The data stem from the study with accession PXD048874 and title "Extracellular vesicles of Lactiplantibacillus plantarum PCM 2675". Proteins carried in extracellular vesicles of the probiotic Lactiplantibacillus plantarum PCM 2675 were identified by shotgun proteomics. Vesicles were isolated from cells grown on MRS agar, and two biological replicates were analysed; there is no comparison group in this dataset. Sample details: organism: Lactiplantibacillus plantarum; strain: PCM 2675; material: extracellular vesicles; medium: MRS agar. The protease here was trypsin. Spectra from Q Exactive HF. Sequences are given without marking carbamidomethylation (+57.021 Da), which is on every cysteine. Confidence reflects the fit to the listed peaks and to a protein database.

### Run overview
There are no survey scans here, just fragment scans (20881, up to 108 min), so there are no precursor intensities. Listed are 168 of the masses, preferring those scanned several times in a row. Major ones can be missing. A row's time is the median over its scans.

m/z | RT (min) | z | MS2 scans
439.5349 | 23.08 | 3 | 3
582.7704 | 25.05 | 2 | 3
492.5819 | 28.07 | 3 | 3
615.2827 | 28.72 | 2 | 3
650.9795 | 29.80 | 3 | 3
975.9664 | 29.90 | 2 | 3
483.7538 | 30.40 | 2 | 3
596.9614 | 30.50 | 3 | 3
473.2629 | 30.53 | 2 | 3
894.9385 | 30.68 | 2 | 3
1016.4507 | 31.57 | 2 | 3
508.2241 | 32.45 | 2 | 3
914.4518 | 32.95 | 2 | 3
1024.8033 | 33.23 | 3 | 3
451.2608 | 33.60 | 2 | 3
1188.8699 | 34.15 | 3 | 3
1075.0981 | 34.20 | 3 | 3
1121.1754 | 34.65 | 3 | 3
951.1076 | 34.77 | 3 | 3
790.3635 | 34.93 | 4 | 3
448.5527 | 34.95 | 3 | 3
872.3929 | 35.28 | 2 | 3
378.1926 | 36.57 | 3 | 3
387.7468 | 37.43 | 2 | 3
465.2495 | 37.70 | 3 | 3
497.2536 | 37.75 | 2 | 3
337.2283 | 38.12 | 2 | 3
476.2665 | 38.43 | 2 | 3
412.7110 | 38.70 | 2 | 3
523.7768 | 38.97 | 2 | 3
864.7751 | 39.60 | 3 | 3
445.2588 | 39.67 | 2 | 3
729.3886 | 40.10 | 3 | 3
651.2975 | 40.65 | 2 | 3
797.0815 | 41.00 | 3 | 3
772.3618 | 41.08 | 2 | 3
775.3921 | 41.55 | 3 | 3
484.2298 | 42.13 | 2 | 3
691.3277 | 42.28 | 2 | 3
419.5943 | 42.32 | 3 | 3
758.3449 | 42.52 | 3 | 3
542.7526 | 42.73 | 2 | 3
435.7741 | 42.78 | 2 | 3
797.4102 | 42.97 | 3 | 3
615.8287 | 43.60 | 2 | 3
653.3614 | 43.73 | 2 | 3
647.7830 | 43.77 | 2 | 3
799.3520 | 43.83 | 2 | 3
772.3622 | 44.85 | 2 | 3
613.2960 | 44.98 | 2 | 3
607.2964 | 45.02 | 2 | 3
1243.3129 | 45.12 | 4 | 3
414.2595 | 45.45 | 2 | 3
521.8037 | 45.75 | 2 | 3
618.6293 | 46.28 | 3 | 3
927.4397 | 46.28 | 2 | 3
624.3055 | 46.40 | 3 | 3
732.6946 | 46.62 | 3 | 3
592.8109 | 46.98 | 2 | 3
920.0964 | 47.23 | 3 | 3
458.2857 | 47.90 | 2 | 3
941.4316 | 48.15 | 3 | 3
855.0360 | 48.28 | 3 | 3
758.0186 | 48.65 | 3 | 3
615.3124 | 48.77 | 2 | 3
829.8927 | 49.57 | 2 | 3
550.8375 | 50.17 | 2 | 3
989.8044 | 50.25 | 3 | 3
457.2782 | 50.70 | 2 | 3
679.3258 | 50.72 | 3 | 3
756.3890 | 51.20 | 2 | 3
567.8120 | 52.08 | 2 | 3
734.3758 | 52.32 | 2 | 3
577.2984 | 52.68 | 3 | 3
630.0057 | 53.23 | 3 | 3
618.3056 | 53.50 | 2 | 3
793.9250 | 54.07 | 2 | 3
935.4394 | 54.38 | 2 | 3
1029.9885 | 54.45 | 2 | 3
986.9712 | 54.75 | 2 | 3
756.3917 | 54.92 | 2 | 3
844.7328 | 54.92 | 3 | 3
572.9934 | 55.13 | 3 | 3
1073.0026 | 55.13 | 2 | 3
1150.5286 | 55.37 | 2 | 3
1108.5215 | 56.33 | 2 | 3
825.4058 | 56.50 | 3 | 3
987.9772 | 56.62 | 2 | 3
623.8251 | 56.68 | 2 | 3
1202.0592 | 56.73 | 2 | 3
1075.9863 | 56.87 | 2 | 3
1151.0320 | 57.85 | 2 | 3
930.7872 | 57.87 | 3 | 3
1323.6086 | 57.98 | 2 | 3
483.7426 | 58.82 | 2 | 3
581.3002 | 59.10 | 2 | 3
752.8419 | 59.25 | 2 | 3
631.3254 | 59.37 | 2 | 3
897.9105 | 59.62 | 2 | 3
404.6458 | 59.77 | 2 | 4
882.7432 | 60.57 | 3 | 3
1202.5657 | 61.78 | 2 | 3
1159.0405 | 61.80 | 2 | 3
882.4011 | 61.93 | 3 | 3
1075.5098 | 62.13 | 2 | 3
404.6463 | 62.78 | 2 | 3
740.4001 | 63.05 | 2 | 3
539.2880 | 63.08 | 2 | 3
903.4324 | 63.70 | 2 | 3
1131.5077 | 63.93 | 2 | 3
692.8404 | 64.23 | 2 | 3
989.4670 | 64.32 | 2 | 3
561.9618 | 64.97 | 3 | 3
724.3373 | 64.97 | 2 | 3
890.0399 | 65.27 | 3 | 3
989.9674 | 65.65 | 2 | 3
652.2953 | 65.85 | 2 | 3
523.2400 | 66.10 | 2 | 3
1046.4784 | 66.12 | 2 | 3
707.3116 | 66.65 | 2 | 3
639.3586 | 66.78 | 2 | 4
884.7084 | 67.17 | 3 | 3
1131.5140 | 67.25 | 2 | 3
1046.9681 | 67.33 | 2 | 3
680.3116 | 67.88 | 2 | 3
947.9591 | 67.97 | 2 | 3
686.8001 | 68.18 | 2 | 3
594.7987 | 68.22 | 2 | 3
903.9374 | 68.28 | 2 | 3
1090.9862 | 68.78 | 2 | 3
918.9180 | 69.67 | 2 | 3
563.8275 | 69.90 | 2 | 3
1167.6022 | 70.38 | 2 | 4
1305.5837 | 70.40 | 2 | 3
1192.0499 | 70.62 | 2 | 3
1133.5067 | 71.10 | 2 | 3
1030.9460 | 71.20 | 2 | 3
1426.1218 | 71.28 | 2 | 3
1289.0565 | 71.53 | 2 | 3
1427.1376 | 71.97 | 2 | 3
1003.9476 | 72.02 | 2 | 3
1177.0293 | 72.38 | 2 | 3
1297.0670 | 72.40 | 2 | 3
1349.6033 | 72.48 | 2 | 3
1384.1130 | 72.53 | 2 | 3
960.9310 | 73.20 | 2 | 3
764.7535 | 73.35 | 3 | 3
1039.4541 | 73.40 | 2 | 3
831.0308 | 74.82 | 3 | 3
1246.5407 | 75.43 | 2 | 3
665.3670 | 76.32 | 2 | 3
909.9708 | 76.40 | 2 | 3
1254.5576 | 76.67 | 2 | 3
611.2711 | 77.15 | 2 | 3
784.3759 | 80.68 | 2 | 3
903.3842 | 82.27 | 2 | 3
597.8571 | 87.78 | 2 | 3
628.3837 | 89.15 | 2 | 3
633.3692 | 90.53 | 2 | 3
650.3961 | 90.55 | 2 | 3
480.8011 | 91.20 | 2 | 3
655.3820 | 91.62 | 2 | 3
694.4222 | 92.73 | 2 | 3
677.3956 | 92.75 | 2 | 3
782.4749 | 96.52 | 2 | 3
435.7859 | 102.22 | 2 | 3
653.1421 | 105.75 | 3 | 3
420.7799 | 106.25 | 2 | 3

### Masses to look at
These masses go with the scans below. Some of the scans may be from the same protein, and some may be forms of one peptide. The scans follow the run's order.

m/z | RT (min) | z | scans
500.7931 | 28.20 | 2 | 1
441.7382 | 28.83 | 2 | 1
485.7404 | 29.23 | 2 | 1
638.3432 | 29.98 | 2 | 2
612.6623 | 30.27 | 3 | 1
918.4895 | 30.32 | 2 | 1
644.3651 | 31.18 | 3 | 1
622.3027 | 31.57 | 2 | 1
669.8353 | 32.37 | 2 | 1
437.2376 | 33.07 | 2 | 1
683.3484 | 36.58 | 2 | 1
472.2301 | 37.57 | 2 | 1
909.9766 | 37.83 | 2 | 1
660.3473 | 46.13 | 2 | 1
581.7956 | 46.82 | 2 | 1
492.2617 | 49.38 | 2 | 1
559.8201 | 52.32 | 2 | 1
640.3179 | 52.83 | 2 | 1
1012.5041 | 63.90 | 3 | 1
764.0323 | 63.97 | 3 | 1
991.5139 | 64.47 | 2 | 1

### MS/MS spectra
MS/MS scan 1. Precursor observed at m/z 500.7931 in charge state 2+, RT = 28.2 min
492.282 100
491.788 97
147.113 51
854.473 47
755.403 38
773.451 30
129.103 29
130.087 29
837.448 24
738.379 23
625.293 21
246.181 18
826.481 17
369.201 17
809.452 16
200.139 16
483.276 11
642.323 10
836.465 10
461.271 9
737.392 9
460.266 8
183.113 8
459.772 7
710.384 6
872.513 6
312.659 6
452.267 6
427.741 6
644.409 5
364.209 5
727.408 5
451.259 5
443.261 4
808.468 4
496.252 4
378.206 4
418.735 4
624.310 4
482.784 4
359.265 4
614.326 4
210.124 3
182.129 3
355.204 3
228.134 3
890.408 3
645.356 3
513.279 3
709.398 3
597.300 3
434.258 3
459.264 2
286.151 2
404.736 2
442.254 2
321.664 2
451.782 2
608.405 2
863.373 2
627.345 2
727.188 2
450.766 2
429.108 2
Proposed sequence: QVERELVK
Certainty: high
Peak identities:
492.282	precursor-NH3^2
491.788	precursor-H2O^2
147.113	y(1)
854.473	b(7)
755.403	b(6)
773.451	y(6)
129.103	y(1)-H2O
130.087	y(1)-NH3
837.448	b(7)-NH3
738.379	b(6)-NH3
625.293	b(5)-NH3
246.181	y(2)
826.481	a(7)
369.201	b(6)-H2O^2
200.139	a(2)
642.323	b(5)
836.465	b(7)-H2O
737.392	b(6)-H2O
872.513	y(7)
312.659	b(5)-H2O^2
427.741	b(7)^2
644.409	y(5)
727.408	a(6)
496.252	b(4)-NH3
378.206	b(6)^2
418.735	b(7)-H2O^2
624.310	b(5)-H2O
359.265	y(3)
614.326	a(5)
210.124	b(2)-H2O
228.134	b(2)
513.279	b(4)
286.151	int(ER)
321.664	b(5)^2

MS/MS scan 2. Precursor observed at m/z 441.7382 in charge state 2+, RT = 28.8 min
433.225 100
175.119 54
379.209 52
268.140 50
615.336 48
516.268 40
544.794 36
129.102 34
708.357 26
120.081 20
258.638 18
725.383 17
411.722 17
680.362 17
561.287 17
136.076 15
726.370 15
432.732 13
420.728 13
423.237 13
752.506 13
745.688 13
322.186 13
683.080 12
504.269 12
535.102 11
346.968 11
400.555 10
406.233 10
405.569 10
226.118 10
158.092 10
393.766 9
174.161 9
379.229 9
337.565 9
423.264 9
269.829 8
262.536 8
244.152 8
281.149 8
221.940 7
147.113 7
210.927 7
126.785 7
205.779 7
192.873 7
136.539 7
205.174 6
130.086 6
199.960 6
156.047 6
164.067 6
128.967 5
Proposed sequence: (pyro)-QRVHGFR
Certainty: high
Peak identities:
433.225	precursor-NH3^2
175.119	y(1)
379.209	y(3)
268.140	b(2)
615.336	y(5)
516.268	y(4)
708.357	b(6)
120.081	imm. F
258.638	y(4)^2
680.362	a(6)
561.287	b(5)
432.732	precursor-H2O^2
322.186	y(2)
504.269	b(4)
158.092	y(1)-NH3
281.149	b(5)^2

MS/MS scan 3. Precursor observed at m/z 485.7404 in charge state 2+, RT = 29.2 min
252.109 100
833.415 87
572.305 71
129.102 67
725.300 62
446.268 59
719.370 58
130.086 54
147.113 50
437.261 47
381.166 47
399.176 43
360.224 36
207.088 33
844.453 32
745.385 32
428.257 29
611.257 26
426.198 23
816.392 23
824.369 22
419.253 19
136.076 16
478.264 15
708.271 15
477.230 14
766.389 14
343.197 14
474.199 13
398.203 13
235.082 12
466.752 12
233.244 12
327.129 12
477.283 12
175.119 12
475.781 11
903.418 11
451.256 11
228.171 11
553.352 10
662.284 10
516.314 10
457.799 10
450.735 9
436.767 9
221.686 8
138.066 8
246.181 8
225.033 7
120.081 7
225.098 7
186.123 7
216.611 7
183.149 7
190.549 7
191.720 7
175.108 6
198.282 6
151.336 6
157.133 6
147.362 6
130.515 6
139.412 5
Proposed sequence: HNFPDNVK
Certainty: high
Peak identities:
252.109	b(2)
833.415	y(7)
572.305	y(5)
129.102	y(1)-H2O
725.300	b(6)
719.370	y(6)
130.086	y(1)-NH3
147.113	y(1)
381.166	b(3)-H2O
399.176	b(3)
360.224	y(3)
611.257	b(5)
426.198	int(PDNV)
816.392	y(7)-NH3
824.369	b(7)
708.271	b(6)-NH3
477.230	precursor-NH3^2
343.197	y(3)-NH3
474.199	int(NFPD)
235.082	b(2)-NH3
327.129	int(PDN)
228.171	y(2)-H2O
246.181	y(2)
120.081	imm. F

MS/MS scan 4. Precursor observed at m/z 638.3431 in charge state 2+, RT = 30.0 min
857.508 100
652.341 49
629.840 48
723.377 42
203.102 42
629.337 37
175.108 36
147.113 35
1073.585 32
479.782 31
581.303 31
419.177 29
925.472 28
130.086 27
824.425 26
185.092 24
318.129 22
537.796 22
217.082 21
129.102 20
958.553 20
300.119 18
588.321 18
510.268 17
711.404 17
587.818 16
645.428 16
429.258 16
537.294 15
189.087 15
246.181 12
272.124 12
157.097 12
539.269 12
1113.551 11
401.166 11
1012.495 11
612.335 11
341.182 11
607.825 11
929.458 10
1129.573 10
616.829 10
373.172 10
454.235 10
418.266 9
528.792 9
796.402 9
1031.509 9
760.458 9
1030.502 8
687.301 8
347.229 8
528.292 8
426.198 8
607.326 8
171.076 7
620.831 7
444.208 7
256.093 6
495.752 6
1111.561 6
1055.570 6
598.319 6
Proposed sequence: TTDTPDKVATVK
Certainty: high
Peak identities:
857.508	y(8)
629.840	precursor-H2O^2 iso1
203.102	b(2)
629.337	precursor-H2O^2
175.108	a(2)
147.113	y(1)
1073.585	y(10)
479.782	y(9)^2
419.177	b(4)
130.086	y(1)-NH3
185.092	b(2)-H2O
318.129	b(3)
217.082	int(TD)
129.102	y(1)-H2O
958.553	y(9)
300.119	b(3)-H2O
588.321	y(11)^2 iso1
587.818	y(11)^2
645.428	y(6)
429.258	y(8)^2
537.294	y(10)^2
189.087	int(TD-CO)
246.181	y(2)
401.166	b(4)-H2O
1012.495	b(10)-H2O
612.335	int(PDKVAT)
341.182	int(PDK)
929.458	b(9)
1129.573	b(11)
418.266	y(4)
528.792	y(10)-H2O^2 iso1
1031.509	b(10) iso1
760.458	y(7)
1030.502	b(10)
347.229	y(3)
528.292	y(10)-H2O^2
1111.561	b(11)-H2O
1055.570	y(10)-H2O

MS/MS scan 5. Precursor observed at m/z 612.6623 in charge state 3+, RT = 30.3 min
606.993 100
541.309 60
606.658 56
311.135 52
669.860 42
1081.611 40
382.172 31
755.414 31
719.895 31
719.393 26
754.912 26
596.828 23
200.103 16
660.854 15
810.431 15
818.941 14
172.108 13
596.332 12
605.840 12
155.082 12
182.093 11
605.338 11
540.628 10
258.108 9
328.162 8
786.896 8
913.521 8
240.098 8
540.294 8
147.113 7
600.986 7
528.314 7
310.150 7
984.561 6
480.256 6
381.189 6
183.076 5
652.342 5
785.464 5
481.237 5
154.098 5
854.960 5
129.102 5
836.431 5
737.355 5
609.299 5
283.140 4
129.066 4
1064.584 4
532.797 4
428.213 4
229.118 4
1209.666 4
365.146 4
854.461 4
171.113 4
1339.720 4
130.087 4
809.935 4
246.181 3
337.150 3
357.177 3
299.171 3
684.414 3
Proposed sequence: QAQAVEQPAQTRPANVK
Certainty: high
Peak identities:
606.993	precursor-NH3^3
541.309	y(10)^2
606.658	precursor-H2O^3
311.135	b(3)-NH3
669.860	y(12)^2
1081.611	y(10)
382.172	b(4)-NH3
755.414	y(14)^2 iso1
719.895	y(13)^2 iso1
719.393	y(13)^2
754.912	y(14)^2
596.828	y(11)-NH3^2
200.103	b(2)
660.854	y(12)-H2O^2
810.431	y(15)-NH3^2
818.941	y(15)^2
172.108	a(2)
596.332	y(11)-H2O^2
605.840	y(11)^2 iso1
182.093	b(2)-H2O
605.338	y(11)^2
258.108	int(EQ)
328.162	b(3)
786.896	b(15)-H2O^2
913.521	y(8)
240.098	int(EQ-H2O)
147.113	y(1)
528.314	y(5)
310.150	b(3)-H2O
984.561	y(9)
480.256	b(5)-H2O
381.189	b(4)-H2O
183.076	b(2)-NH3
785.464	y(7)
481.237	b(5)-NH3
854.960	y(16)^2 iso1
129.102	y(1)-H2O
836.431	b(16)-H2O^2
737.355	b(7)-H2O
609.299	b(6)-H2O
283.140	int(PAN)
1064.584	y(10)-NH3
532.797	y(10)-NH3^2
428.213	int(QAVE)
229.118	int(VE)
1209.666	y(11)
854.461	y(16)^2
171.113	int(AV)
130.087	y(1)-NH3
809.935	y(15)-H2O^2
246.181	y(2)
357.177	int(VEQ)
299.171	int(QAV)
684.414	y(6)

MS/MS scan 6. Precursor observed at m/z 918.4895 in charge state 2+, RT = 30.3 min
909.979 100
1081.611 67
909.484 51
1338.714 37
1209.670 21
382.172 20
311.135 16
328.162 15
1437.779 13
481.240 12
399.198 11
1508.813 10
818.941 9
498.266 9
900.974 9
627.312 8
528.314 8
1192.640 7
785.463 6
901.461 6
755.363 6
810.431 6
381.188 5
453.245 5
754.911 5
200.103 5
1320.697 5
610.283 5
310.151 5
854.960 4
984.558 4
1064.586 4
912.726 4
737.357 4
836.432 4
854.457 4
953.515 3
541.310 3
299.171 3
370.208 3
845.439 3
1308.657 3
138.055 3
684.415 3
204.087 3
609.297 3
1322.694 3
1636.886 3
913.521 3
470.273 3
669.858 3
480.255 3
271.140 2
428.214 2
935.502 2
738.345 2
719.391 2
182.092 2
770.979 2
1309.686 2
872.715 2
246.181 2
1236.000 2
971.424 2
Same neutral mass as scan 5, in a different charge state and at about the same time. Shared peaks include scan 5's y(10), y(10)^2, y(11), y(12)^2, y(13)^2, y(14)^2, y(15)^2 and y(16)^2.
Proposed sequence: QAQAVEQPAQTRPANVK
Certainty: high
Peak identities:
909.979	precursor-NH3^2
1081.611	y(10)
909.484	precursor-H2O^2
1338.714	y(12)
1209.670	y(11)
382.172	b(4)-NH3
311.135	b(3)-NH3
328.162	b(3)
1437.779	y(13)
481.240	b(5)-NH3
399.198	b(4)
1508.813	y(14)
818.941	y(15)^2
498.266	b(5)
627.312	b(6)
528.314	y(5)
1192.640	y(11)-NH3
785.463	y(7)
755.363	b(7)
810.431	y(15)-NH3^2
381.188	b(4)-H2O
754.911	y(14)^2
200.103	b(2)
1320.697	y(12)-H2O
610.283	b(6)-NH3
310.151	b(3)-H2O
854.960	y(16)^2 iso1
984.558	y(9)
1064.586	y(10)-NH3
737.357	b(7)-H2O
836.432	b(16)-H2O^2
854.457	y(16)^2
541.310	y(10)^2
299.171	int(QAV)
370.208	int(AQAV)
845.439	b(16)^2
1308.657	b(12)
684.415	y(6)
609.297	b(6)-H2O
1636.886	y(15)
913.521	y(8)
470.273	a(5)
669.858	y(12)^2
480.255	b(5)-H2O
271.140	int(AQA)
428.214	int(QAVE)
738.345	b(7)-NH3
719.391	y(13)^2
182.092	b(2)-H2O
246.181	y(2)

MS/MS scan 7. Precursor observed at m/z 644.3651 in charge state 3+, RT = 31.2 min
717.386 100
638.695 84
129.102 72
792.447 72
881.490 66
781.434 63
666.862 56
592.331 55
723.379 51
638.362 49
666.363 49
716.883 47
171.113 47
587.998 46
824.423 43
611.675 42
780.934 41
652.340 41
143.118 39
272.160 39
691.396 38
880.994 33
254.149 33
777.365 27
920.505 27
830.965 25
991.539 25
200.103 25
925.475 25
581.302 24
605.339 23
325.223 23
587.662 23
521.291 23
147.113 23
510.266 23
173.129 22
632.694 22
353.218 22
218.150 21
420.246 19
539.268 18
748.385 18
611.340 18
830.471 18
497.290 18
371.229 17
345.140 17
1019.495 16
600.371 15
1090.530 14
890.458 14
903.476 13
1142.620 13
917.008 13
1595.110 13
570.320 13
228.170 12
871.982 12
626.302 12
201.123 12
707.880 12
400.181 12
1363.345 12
Proposed sequence: VATVKTPDKAQTVATTTAK
Certainty: high
Peak identities:
638.695	precursor-NH3^3
129.102	y(1)-H2O
792.447	y(8)
881.490	y(17)^2 iso1
781.434	y(15)^2 iso1
666.862	y(13)^2 iso1
592.331	y(6)
638.362	precursor-H2O^3
666.363	y(13)^2
716.883	y(14)^2
171.113	b(2)
587.998	y(17)^3 iso1
780.934	y(15)^2
143.118	a(2)
272.160	b(3)
691.396	y(7)
880.994	y(17)^2
254.149	b(3)-H2O
920.505	y(9)
830.965	y(16)^2 iso1
991.539	y(10)
200.103	int(AQ)
587.662	y(17)^3
521.291	y(5)
147.113	y(1)
353.218	b(4)-H2O
218.150	y(2)
420.246	y(4)
611.340	y(18)^3
830.471	y(16)^2
497.290	b(10)-H2O^2
371.229	b(4)
600.371	b(6)
903.476	y(9)-NH3
570.320	b(11)^2
228.170	int(VK)
871.982	y(17)-H2O^2
201.123	y(2)-NH3
707.880	y(14)-H2O^2

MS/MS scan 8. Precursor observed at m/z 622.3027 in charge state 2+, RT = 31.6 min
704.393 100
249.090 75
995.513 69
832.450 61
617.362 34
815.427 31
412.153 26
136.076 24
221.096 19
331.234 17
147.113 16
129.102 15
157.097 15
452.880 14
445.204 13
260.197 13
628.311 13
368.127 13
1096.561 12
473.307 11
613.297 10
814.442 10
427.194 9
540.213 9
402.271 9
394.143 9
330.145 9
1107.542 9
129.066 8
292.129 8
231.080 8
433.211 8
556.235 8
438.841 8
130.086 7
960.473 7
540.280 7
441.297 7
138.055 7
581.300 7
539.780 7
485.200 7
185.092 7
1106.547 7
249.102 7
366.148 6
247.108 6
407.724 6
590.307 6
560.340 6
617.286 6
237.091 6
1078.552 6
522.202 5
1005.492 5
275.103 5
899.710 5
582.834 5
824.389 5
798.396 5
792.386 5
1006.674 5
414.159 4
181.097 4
Proposed sequence: M(ox)TYQSGSAAAIK
Certainty: high
Peak identities:
704.393	y(8)
249.090	b(2)
995.513	y(10)
832.450	y(9)
617.362	y(7)
815.427	y(9)-NH3
412.153	b(3)
136.076	imm. Y
221.096	a(2)
331.234	y(3)
147.113	y(1)
129.102	y(1)-H2O
260.197	y(2)
1096.561	y(11)
473.307	y(5)
613.297	precursor-H2O^2
814.442	y(9)-H2O
540.213	b(4)
402.271	y(4)
394.143	b(3)-H2O
292.129	int(YQ)
231.080	b(2)-H2O
130.086	y(1)-NH3
540.280	y(11)-H2O^2 iso1
539.780	y(11)-H2O^2
185.092	b(2)-CH4SO
407.724	y(9)-H2O^2
590.307	precursor-CH4SO^2
560.340	y(6)
1078.552	y(11)-H2O
522.202	b(4)-H2O

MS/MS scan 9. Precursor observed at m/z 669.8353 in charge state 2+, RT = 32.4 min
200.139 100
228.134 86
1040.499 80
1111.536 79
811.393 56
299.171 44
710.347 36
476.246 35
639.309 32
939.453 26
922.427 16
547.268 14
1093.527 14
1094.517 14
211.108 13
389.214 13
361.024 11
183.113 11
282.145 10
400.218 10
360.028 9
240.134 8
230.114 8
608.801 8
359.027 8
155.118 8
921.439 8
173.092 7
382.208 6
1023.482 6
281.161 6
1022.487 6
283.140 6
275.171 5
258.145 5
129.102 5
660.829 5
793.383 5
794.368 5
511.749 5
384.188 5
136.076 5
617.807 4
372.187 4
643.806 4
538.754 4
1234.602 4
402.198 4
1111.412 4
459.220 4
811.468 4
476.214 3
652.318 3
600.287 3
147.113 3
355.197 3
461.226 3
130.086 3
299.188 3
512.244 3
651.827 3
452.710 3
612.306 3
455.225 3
Proposed sequence: NLATQTAYSNQK
Certainty: high
Peak identities:
200.139	a(2)
228.134	b(2)
1040.499	y(9)
1111.536	y(10)
811.393	y(7)
299.171	b(3)
710.347	y(6)
476.246	y(4)
639.309	y(5)
939.453	y(8)
922.427	y(8)-NH3
547.268	y(10)-H2O^2
1093.527	y(10)-H2O
1094.517	y(10)-NH3
211.108	b(2)-NH3
389.214	y(3)
282.145	b(3)-NH3
400.218	b(4)
230.114	int(TQ)
921.439	y(8)-H2O
173.092	int(AT)
382.208	b(4)-H2O
1023.482	y(9)-NH3
281.161	b(3)-H2O
1022.487	y(9)-H2O
275.171	y(2)
258.145	y(2)-NH3
129.102	y(1)-H2O
660.829	precursor-H2O^2
793.383	y(7)-H2O
794.368	y(7)-NH3
511.749	y(9)-H2O^2
136.076	imm. Y
372.187	y(3)-NH3
402.198	int(ATQT)
459.220	y(4)-NH3
147.113	y(1)
461.226	y(8)-H2O^2
130.086	y(1)-NH3
512.244	y(9)-NH3^2

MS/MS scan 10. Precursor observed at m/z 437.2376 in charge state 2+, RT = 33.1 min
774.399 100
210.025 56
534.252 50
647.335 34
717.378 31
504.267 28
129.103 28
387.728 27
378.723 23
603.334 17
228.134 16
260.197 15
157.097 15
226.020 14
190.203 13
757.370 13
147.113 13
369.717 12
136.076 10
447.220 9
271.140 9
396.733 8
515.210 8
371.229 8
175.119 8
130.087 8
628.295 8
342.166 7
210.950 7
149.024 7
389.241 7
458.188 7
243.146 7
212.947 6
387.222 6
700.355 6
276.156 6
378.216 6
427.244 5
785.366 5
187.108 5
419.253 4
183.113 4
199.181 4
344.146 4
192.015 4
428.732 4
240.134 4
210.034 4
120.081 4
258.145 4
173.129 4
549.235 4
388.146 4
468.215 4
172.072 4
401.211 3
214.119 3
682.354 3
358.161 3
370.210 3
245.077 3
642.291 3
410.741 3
Proposed sequence: VGNVDEIK
Certainty: high
Peak identities:
774.399	y(7)
717.378	y(6)
504.267	y(4)
129.103	a(2)
603.334	y(5)
260.197	y(2)
157.097	b(2)
757.370	y(7)-NH3
147.113	y(1)
271.140	b(3)
371.229	y(3)-H2O
130.087	y(1)-NH3
389.241	y(3)
458.188	int(NVDE)
243.146	a(3)
700.355	y(6)-NH3
344.146	int(VDE)
172.072	int(GN)
214.119	int(NV)
358.161	int(DEI)
370.210	b(4)
245.077	int(DE)

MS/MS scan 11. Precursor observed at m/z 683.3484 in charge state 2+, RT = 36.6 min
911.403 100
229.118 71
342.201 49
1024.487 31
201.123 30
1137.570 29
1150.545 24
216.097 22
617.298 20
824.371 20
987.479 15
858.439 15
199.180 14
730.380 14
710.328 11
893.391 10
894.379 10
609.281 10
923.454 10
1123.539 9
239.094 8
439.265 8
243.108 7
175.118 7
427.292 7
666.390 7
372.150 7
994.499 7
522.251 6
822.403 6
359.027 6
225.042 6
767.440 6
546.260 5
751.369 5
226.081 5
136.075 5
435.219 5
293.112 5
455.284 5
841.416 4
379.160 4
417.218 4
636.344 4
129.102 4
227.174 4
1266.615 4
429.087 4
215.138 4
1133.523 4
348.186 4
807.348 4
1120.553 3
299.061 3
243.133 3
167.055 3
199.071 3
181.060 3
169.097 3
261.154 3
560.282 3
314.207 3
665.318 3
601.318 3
Proposed sequence: VELISNTSSSSNK
Certainty: high
Peak identities:
911.403	y(9)
229.118	b(2)
342.201	b(3)
1024.487	y(10)
201.123	a(2)
1137.570	y(11)
216.097	int(NT)
824.371	y(8)
199.180	int(LI-CO)
710.328	y(7)
893.391	y(9)-H2O
894.379	y(9)-NH3
609.281	y(6)
427.292	a(4)
522.251	y(5)
435.219	y(4)
455.284	b(4)
129.102	y(1)-H2O
227.174	int(LI)
1266.615	y(12)
215.138	int(EL-CO)
348.186	y(3)
807.348	y(8)-NH3
1120.553	y(11)-NH3
243.133	int(EL)
261.154	y(2)
560.282	y(11)-H2O^2
314.207	a(3)

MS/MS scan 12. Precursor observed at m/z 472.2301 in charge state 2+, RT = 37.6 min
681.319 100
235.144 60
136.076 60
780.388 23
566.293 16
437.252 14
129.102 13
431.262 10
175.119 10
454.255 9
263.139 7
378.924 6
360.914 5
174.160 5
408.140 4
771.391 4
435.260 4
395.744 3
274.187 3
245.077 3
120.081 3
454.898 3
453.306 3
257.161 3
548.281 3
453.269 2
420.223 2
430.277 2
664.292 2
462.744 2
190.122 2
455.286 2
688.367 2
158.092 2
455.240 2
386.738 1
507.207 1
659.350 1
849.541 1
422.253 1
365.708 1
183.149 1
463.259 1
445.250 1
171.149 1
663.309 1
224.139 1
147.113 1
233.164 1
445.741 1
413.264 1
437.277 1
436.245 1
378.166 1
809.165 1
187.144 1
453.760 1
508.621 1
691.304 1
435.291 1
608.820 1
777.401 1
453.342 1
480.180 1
Proposed sequence: YVDEYVR
Certainty: high
Peak identities:
681.319	y(5)
235.144	a(2)
136.076	imm. Y
780.388	y(6)
566.293	y(4)
437.252	y(3)
175.119	y(1)
263.139	b(2)
408.140	int(DEY)
274.187	y(2)
245.077	int(DE)
257.161	y(2)-NH3
548.281	y(4)-H2O
420.223	y(3)-NH3
664.292	y(5)-NH3
158.092	y(1)-NH3
507.207	b(4)
663.309	y(5)-H2O
378.166	b(3)

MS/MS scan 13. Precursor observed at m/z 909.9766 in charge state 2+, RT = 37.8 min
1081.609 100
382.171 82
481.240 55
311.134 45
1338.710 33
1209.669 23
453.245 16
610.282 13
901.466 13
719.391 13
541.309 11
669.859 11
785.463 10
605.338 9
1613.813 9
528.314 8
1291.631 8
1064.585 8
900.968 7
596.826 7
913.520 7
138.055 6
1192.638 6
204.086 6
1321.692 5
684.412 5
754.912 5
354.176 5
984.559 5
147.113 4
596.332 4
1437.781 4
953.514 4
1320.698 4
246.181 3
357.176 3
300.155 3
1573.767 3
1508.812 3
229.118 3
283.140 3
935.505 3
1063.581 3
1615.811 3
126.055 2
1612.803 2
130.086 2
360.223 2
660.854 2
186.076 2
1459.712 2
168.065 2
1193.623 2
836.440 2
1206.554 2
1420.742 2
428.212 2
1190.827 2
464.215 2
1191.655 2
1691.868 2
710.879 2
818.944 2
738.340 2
Relative to scan 6, this peptide measures about 17.03 Da lighter. Shared peaks include scan 6's y(11), y(12), y(12)^2, y(13), y(13)^2, y(14), y(14)^2 and y(15)^2. Shifted by that mass: scan 6's b(3) to 311.134, b(4) to 382.171, b(5) to 481.240, b(6) to 610.282, b(7) to 738.340.
Proposed sequence: (pyro)-QAQAVEQPAQTRPANVK
Certainty: high
Peak identities:
1081.609	y(10)
382.171	b(4)
481.240	b(5)
311.134	b(3)
1338.710	y(12)
1209.669	y(11)
453.245	a(5)
610.282	b(6)
901.466	precursor-NH3^2
719.391	y(13)^2
541.309	y(10)^2
669.859	y(12)^2
785.463	y(7)
605.338	y(11)^2
528.314	y(5)
1291.631	b(12)
1064.585	y(10)-NH3
900.968	precursor-H2O^2
596.826	y(11)-NH3^2
913.520	y(8)
1192.638	y(11)-NH3
1321.692	y(12)-NH3
684.412	y(6)
754.912	y(14)^2
354.176	a(4)
984.559	y(9)
147.113	y(1)
596.332	y(11)-H2O^2
1437.781	y(13)
1320.698	y(12)-H2O
246.181	y(2)
357.176	int(VEQ)
300.155	int(AVE)
1573.767	b(15)
1508.812	y(14)
229.118	int(VE)
283.140	a(3)
130.086	y(1)-NH3
360.223	y(3)
660.854	y(12)-H2O^2
1420.742	y(13)-NH3
428.212	int(QAVE)
464.215	b(5)-NH3
1191.655	y(11)-H2O
710.879	y(13)-NH3^2
818.944	y(15)^2
738.340	b(7)

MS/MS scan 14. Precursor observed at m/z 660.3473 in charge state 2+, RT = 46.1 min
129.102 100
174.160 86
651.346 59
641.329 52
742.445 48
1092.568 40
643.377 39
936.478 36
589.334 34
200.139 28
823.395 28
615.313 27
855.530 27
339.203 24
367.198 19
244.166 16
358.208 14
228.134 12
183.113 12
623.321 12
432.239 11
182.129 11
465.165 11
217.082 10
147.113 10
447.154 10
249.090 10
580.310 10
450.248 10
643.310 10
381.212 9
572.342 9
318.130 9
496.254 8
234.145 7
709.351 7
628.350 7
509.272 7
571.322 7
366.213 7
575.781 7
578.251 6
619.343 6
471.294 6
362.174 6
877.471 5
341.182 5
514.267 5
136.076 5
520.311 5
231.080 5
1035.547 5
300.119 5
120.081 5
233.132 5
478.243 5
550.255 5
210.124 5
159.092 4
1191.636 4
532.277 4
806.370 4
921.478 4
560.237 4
Proposed sequence: TDTM(ox)IVATINPK
Certainty: high
Peak identities:
129.102	y(1)-H2O
651.346	precursor-H2O^2
742.445	y(7)
643.377	y(6)
855.530	y(8)
244.166	y(2)
358.208	y(3)
465.165	b(4)
217.082	b(2)
147.113	y(1)
447.154	b(4)-H2O
572.342	y(5)
318.130	b(3)
628.350	precursor-CH4SO^2
578.251	b(5)
471.294	y(4)
362.174	int(TM(ox)I)
341.182	y(3)-NH3
300.119	b(3)-H2O
550.255	a(5)
560.237	b(5)-H2O

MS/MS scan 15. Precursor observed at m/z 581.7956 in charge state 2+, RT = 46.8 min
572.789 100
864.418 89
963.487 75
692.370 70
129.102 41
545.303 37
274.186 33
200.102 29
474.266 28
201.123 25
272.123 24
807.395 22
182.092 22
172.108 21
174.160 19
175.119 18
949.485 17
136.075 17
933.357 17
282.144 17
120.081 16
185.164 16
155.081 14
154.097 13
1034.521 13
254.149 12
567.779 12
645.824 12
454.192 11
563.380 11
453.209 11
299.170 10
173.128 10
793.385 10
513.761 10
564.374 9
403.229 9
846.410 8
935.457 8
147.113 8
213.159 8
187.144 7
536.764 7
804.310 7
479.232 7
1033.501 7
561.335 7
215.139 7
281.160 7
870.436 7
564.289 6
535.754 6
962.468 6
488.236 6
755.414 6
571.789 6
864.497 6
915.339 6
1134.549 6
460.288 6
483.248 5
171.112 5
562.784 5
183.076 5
Proposed sequence: QAVGDFAAEVR
Certainty: high
Peak identities:
572.789	precursor-H2O^2
864.418	y(8)
963.487	y(9)
692.370	y(6)
545.303	y(5)
274.186	y(2)
200.102	b(2)
474.266	y(4)
272.123	int(VGD)
807.395	y(7)
182.092	b(2)-H2O
172.108	a(2)
175.119	y(1)
282.144	b(3)-NH3
120.081	imm. F
1034.521	y(10)
454.192	b(5)-NH3
453.209	b(5)-H2O
299.170	b(3)
403.229	y(3)
846.410	y(8)-H2O
281.160	b(3)-H2O
171.112	int(AV)
183.076	b(2)-NH3

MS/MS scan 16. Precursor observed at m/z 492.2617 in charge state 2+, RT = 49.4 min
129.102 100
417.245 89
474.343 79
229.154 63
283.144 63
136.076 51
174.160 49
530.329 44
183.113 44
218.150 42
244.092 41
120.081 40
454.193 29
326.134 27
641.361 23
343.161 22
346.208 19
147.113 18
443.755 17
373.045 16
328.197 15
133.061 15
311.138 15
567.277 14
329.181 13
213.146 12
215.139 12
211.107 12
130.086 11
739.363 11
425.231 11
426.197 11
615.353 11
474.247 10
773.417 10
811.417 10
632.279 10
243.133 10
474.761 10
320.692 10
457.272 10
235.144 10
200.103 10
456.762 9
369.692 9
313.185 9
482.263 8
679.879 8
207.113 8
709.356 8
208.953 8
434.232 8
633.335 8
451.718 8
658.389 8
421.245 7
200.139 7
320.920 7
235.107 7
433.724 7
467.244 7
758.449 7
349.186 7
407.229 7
Proposed sequence: (pyro)-QVDQLAQAK
Certainty: high
Peak identities:
129.102	y(1)-H2O
417.245	y(4)
530.329	y(5)
183.113	a(2)
218.150	y(2)
454.193	b(4)
326.134	b(3)
641.361	y(6)-NH3
343.161	int(VDQ)
346.208	y(3)
147.113	y(1)
328.197	y(3)-H2O
567.277	b(5)
329.181	y(3)-NH3
211.107	b(2)
130.086	y(1)-NH3
426.197	a(4)
773.417	y(7)
313.185	int(QLA)
658.389	y(6)
200.139	y(2)-H2O

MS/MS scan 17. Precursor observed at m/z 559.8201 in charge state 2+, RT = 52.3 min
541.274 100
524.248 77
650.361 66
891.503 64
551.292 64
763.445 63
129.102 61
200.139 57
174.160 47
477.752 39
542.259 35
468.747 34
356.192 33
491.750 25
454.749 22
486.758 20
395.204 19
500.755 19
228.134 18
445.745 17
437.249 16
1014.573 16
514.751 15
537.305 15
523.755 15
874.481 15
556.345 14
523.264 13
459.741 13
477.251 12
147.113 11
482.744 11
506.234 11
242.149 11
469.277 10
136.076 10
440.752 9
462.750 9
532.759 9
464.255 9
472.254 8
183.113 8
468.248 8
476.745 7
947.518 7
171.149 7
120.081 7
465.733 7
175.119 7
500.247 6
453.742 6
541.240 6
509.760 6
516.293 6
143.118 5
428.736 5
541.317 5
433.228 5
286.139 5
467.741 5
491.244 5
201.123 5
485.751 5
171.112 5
Proposed sequence: NLQLVGVGYR
Certainty: high
Peak identities:
650.361	y(6)
891.503	y(8)
551.292	y(5)
763.445	y(7)
200.139	a(2)
356.192	b(3)
395.204	y(3)
228.134	b(2)
874.481	y(8)-NH3
469.277	b(4)
136.076	imm. Y
175.119	y(1)

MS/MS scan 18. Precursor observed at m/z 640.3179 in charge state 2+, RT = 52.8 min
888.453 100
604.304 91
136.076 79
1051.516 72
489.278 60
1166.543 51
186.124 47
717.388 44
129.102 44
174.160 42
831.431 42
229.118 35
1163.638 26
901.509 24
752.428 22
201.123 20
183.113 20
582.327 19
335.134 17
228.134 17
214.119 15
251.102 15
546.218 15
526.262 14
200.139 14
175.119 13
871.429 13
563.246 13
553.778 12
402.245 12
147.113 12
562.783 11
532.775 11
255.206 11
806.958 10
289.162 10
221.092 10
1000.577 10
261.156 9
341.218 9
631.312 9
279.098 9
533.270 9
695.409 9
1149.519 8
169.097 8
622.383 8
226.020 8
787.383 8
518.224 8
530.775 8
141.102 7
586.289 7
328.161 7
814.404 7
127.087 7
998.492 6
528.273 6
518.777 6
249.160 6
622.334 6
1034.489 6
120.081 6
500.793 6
Proposed sequence: IDYGNLDSLNR
Certainty: high
Peak identities:
888.453	y(8)
604.304	y(5)
136.076	imm. Y
1051.516	y(9)
489.278	y(4)
1166.543	y(10)
717.388	y(6)
831.431	y(7)
229.118	b(2)
201.123	a(2)
335.134	int(YGN)
228.134	int(NL)
251.102	int(DY-CO)
546.218	b(5)-NH3
526.262	y(9)^2
200.139	int(NL-CO)
175.119	y(1)
871.429	y(8)-NH3
563.246	b(5)
402.245	y(3)
289.162	y(2)
221.092	int(YG)
631.312	precursor-H2O^2
279.098	int(DY)
1149.519	y(10)-NH3
586.289	y(5)-H2O
814.404	y(7)-NH3
1034.489	y(9)-NH3

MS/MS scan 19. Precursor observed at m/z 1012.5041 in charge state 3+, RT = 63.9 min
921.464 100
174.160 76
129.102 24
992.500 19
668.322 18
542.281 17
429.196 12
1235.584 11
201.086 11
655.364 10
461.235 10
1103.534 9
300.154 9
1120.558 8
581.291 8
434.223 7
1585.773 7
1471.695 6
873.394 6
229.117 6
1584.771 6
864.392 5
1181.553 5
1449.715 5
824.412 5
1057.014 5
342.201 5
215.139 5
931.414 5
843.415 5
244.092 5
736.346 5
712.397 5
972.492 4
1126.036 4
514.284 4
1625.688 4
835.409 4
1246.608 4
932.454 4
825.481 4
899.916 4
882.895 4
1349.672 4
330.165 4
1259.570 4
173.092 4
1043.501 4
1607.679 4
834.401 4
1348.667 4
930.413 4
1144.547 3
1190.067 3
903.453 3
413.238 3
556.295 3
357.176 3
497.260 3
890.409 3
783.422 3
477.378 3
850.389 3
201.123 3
Proposed sequence: AEVELIQDDTNKDITLDQAPGVSFGTEK picked at isotope +2
Certainty: high
Peak identities:
921.464	y(9)
129.102	y(1)-H2O
992.500	y(10)
668.322	y(6)
542.281	b(5)
429.196	b(4)
1235.584	y(12)
201.086	b(2)
655.364	b(6)
461.235	y(9)^2
1103.534	y(11)-NH3
300.154	b(3)
1120.558	y(11)
581.291	y(5)
434.223	y(4)
1585.773	b(14) iso1
1471.695	b(13)
229.117	int(EV)
1584.771	b(14)
1181.553	y(22)-NH3^2
1449.715	y(14)
824.412	y(8)
1057.014	b(19)^2
342.201	int(VEL)
215.139	int(IT)
843.415	b(15)^2
244.092	int(QD)
736.346	b(13)^2
1126.036	y(21)^2
514.284	a(5)
1246.608	y(23)^2
1349.672	y(13) iso1
330.165	int(DIT)
173.092	a(2)
834.401	b(15)-H2O^2
1348.667	y(13)
1190.067	y(22)^2
357.176	int(IQD)
783.422	b(7)
201.123	int(EV-CO)

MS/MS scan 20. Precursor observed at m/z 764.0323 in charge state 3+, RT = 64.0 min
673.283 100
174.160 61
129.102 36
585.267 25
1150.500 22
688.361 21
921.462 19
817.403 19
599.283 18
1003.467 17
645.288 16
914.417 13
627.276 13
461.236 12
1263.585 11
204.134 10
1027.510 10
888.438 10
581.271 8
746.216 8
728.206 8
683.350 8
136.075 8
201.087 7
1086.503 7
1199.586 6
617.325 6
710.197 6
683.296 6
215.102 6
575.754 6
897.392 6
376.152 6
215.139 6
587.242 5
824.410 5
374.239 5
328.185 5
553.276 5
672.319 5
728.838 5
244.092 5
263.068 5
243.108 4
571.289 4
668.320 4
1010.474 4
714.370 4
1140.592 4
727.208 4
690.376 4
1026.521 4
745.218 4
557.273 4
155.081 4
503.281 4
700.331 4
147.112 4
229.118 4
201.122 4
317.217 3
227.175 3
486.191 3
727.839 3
Proposed sequence: VDITDQNQIIM(ox)DAEANEGIGK
Certainty: high
Peak identities:
129.102	y(1)-H2O
1150.500	y(11)
688.361	y(7)
817.403	y(8)
1003.467	y(10)
914.417	b(8)
1263.585	y(12)
204.134	y(2)
1027.510	b(9)
888.438	y(9)
1086.503	y(11)-CH4SO
1199.586	y(12)-CH4SO
617.325	y(6)
215.102	b(2)
575.754	y(11)^2
897.392	b(8)-NH3
376.152	int(IM(ox)D)
374.239	y(4)
328.185	b(3)
672.319	b(6)
1010.474	b(9)-NH3
1140.592	b(10)
503.281	y(5)
147.112	y(1)
317.217	y(3)
486.191	int(DQNQ)

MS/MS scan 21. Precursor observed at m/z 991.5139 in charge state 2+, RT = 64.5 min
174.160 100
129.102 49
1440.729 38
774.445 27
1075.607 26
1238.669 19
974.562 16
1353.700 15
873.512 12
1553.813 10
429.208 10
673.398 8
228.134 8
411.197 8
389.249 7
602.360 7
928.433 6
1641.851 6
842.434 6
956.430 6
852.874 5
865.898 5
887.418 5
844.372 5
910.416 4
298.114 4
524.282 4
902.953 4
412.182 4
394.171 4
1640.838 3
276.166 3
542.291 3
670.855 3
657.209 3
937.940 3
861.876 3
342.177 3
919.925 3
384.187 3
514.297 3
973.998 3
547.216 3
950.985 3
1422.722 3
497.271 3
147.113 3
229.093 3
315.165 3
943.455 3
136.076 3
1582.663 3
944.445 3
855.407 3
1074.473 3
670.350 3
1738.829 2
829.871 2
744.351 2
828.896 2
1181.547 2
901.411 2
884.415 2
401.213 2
Proposed sequence: LNNSLSDYTTVTANVLTR
Certainty: high
Peak identities:
1440.729	y(13)
774.445	y(7)
1075.607	y(10)
1238.669	y(11)
974.562	y(9)
1353.700	y(12)
873.512	y(8)
1553.813	y(14)
429.208	b(4)
673.398	y(6)
228.134	b(2)
411.197	b(4)-H2O
389.249	y(3)
602.360	y(5)
1641.851	y(15) iso1
524.282	b(5)-H2O
412.182	b(4)-NH3
1640.838	y(15)
276.166	y(2)
542.291	b(5)
342.177	b(3)
514.297	a(5)
1422.722	y(13)-H2O
229.093	int(NN)
315.165	int(NSL)
136.076	imm. Y
744.351	b(7)
401.213	a(4)

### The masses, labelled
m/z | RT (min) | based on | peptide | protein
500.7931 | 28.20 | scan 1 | QVERELVK | DNA-entry nuclease (A0AAW3RHU2)
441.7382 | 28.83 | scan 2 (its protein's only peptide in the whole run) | (pyro)-QRVHGFR | rpmH (rests on one peptide)
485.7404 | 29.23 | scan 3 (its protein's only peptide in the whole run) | HNFPDNVK | Alpha/beta hydrolase (A0A162F8C8) (rests on one peptide)
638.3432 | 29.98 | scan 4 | TTDTPDKVATVK | Mucus-binding protein, LPXTG-motif cell wall anchor (F9UP14)
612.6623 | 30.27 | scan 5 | QAQAVEQPAQTRPANVK | Mucus-binding protein, LPXTG-motif cell wall anchor (F9UP14)
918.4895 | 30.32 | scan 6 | QAQAVEQPAQTRPANVK | Mucus-binding protein, LPXTG-motif cell wall anchor (F9UP14)
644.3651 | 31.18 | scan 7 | VATVKTPDKAQTVATTTAK | Mucus-binding protein, LPXTG-motif cell wall anchor (F9UP14)
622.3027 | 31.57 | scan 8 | M(ox)TYQSGSAAAIK | DNA-entry nuclease (A0AAW3RHU2)
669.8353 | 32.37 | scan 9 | NLATQTAYSNQK | DNA-entry nuclease (A0AAW3RHU2)
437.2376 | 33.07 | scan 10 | VGNVDEIK | lp_1415
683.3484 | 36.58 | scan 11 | VELISNTSSSSNK | mreC
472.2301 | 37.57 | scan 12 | YVDEYVR | rplF
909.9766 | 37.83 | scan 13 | (pyro)-QAQAVEQPAQTRPANVK | Mucus-binding protein, LPXTG-motif cell wall anchor (F9UP14)
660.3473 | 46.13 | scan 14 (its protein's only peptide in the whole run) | TDTM(ox)IVATINPK | LCP family protein (A0AAX6LBK0) (rests on one peptide)
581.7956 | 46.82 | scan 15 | QAVGDFAAEVR | rplF
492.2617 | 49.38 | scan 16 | (pyro)-QVDQLAQAK | mreC
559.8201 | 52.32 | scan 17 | NLQLVGVGYR | rplF
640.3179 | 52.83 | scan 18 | IDYGNLDSLNR | DNA-entry nuclease (A0AAW3RHU2)
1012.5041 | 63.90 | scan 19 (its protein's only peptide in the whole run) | AEVELIQDDTNKDITLDQAPGVSFGTEK picked at isotope +2 | Extracellular protein (A0A0G9FCV7) (rests on one peptide)
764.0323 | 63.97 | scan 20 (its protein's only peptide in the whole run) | VDITDQNQIIM(ox)DAEANEGIGK | Extracellular protein (A0A0G9FCV7) (rests on one peptide)
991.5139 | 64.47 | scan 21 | LNNSLSDYTTVTANVLTR | mreC

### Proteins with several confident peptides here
- Scans 1, 8, 9 and 18: 4 peptides of DNA-entry nuclease (NAB2_0842, A0AAW3RHU2, Lactiplantibacillus plantarum). These scans cover residues 65-76, 94-104, 181-192 and 296-303 of its 314 residues.
- Scans 4, 5, 6, 7 and 13: 3 peptides of Mucus-binding protein, LPXTG-motif cell wall anchor (lp_1643, F9UP14, Lactiplantibacillus plantarum). These scans cover residues 2103-2128 and 2140-2156 of its 2219 residues.
- Scans 11, 16 and 21: 3 peptides of Cell shape-determining protein MreC (mreC, A0A0G9F766, Lactiplantibacillus plantarum). These scans cover residues 85-93, 112-129 and 174-186 of its 281 residues.
- Scans 12, 15 and 17: 3 peptides of Large ribosomal subunit protein uL6 (rplF, Q88XX1, Lactiplantibacillus plantarum). These scans cover residues 86-95, 139-149 and 164-170 of its 178 residues.
- Scans 19 and 20: 2 peptides of Extracellular protein (JH395_14085, A0A0G9FCV7, Lactiplantibacillus plantarum). These scans cover residues 33-60 and 134-154 of its 190 residues.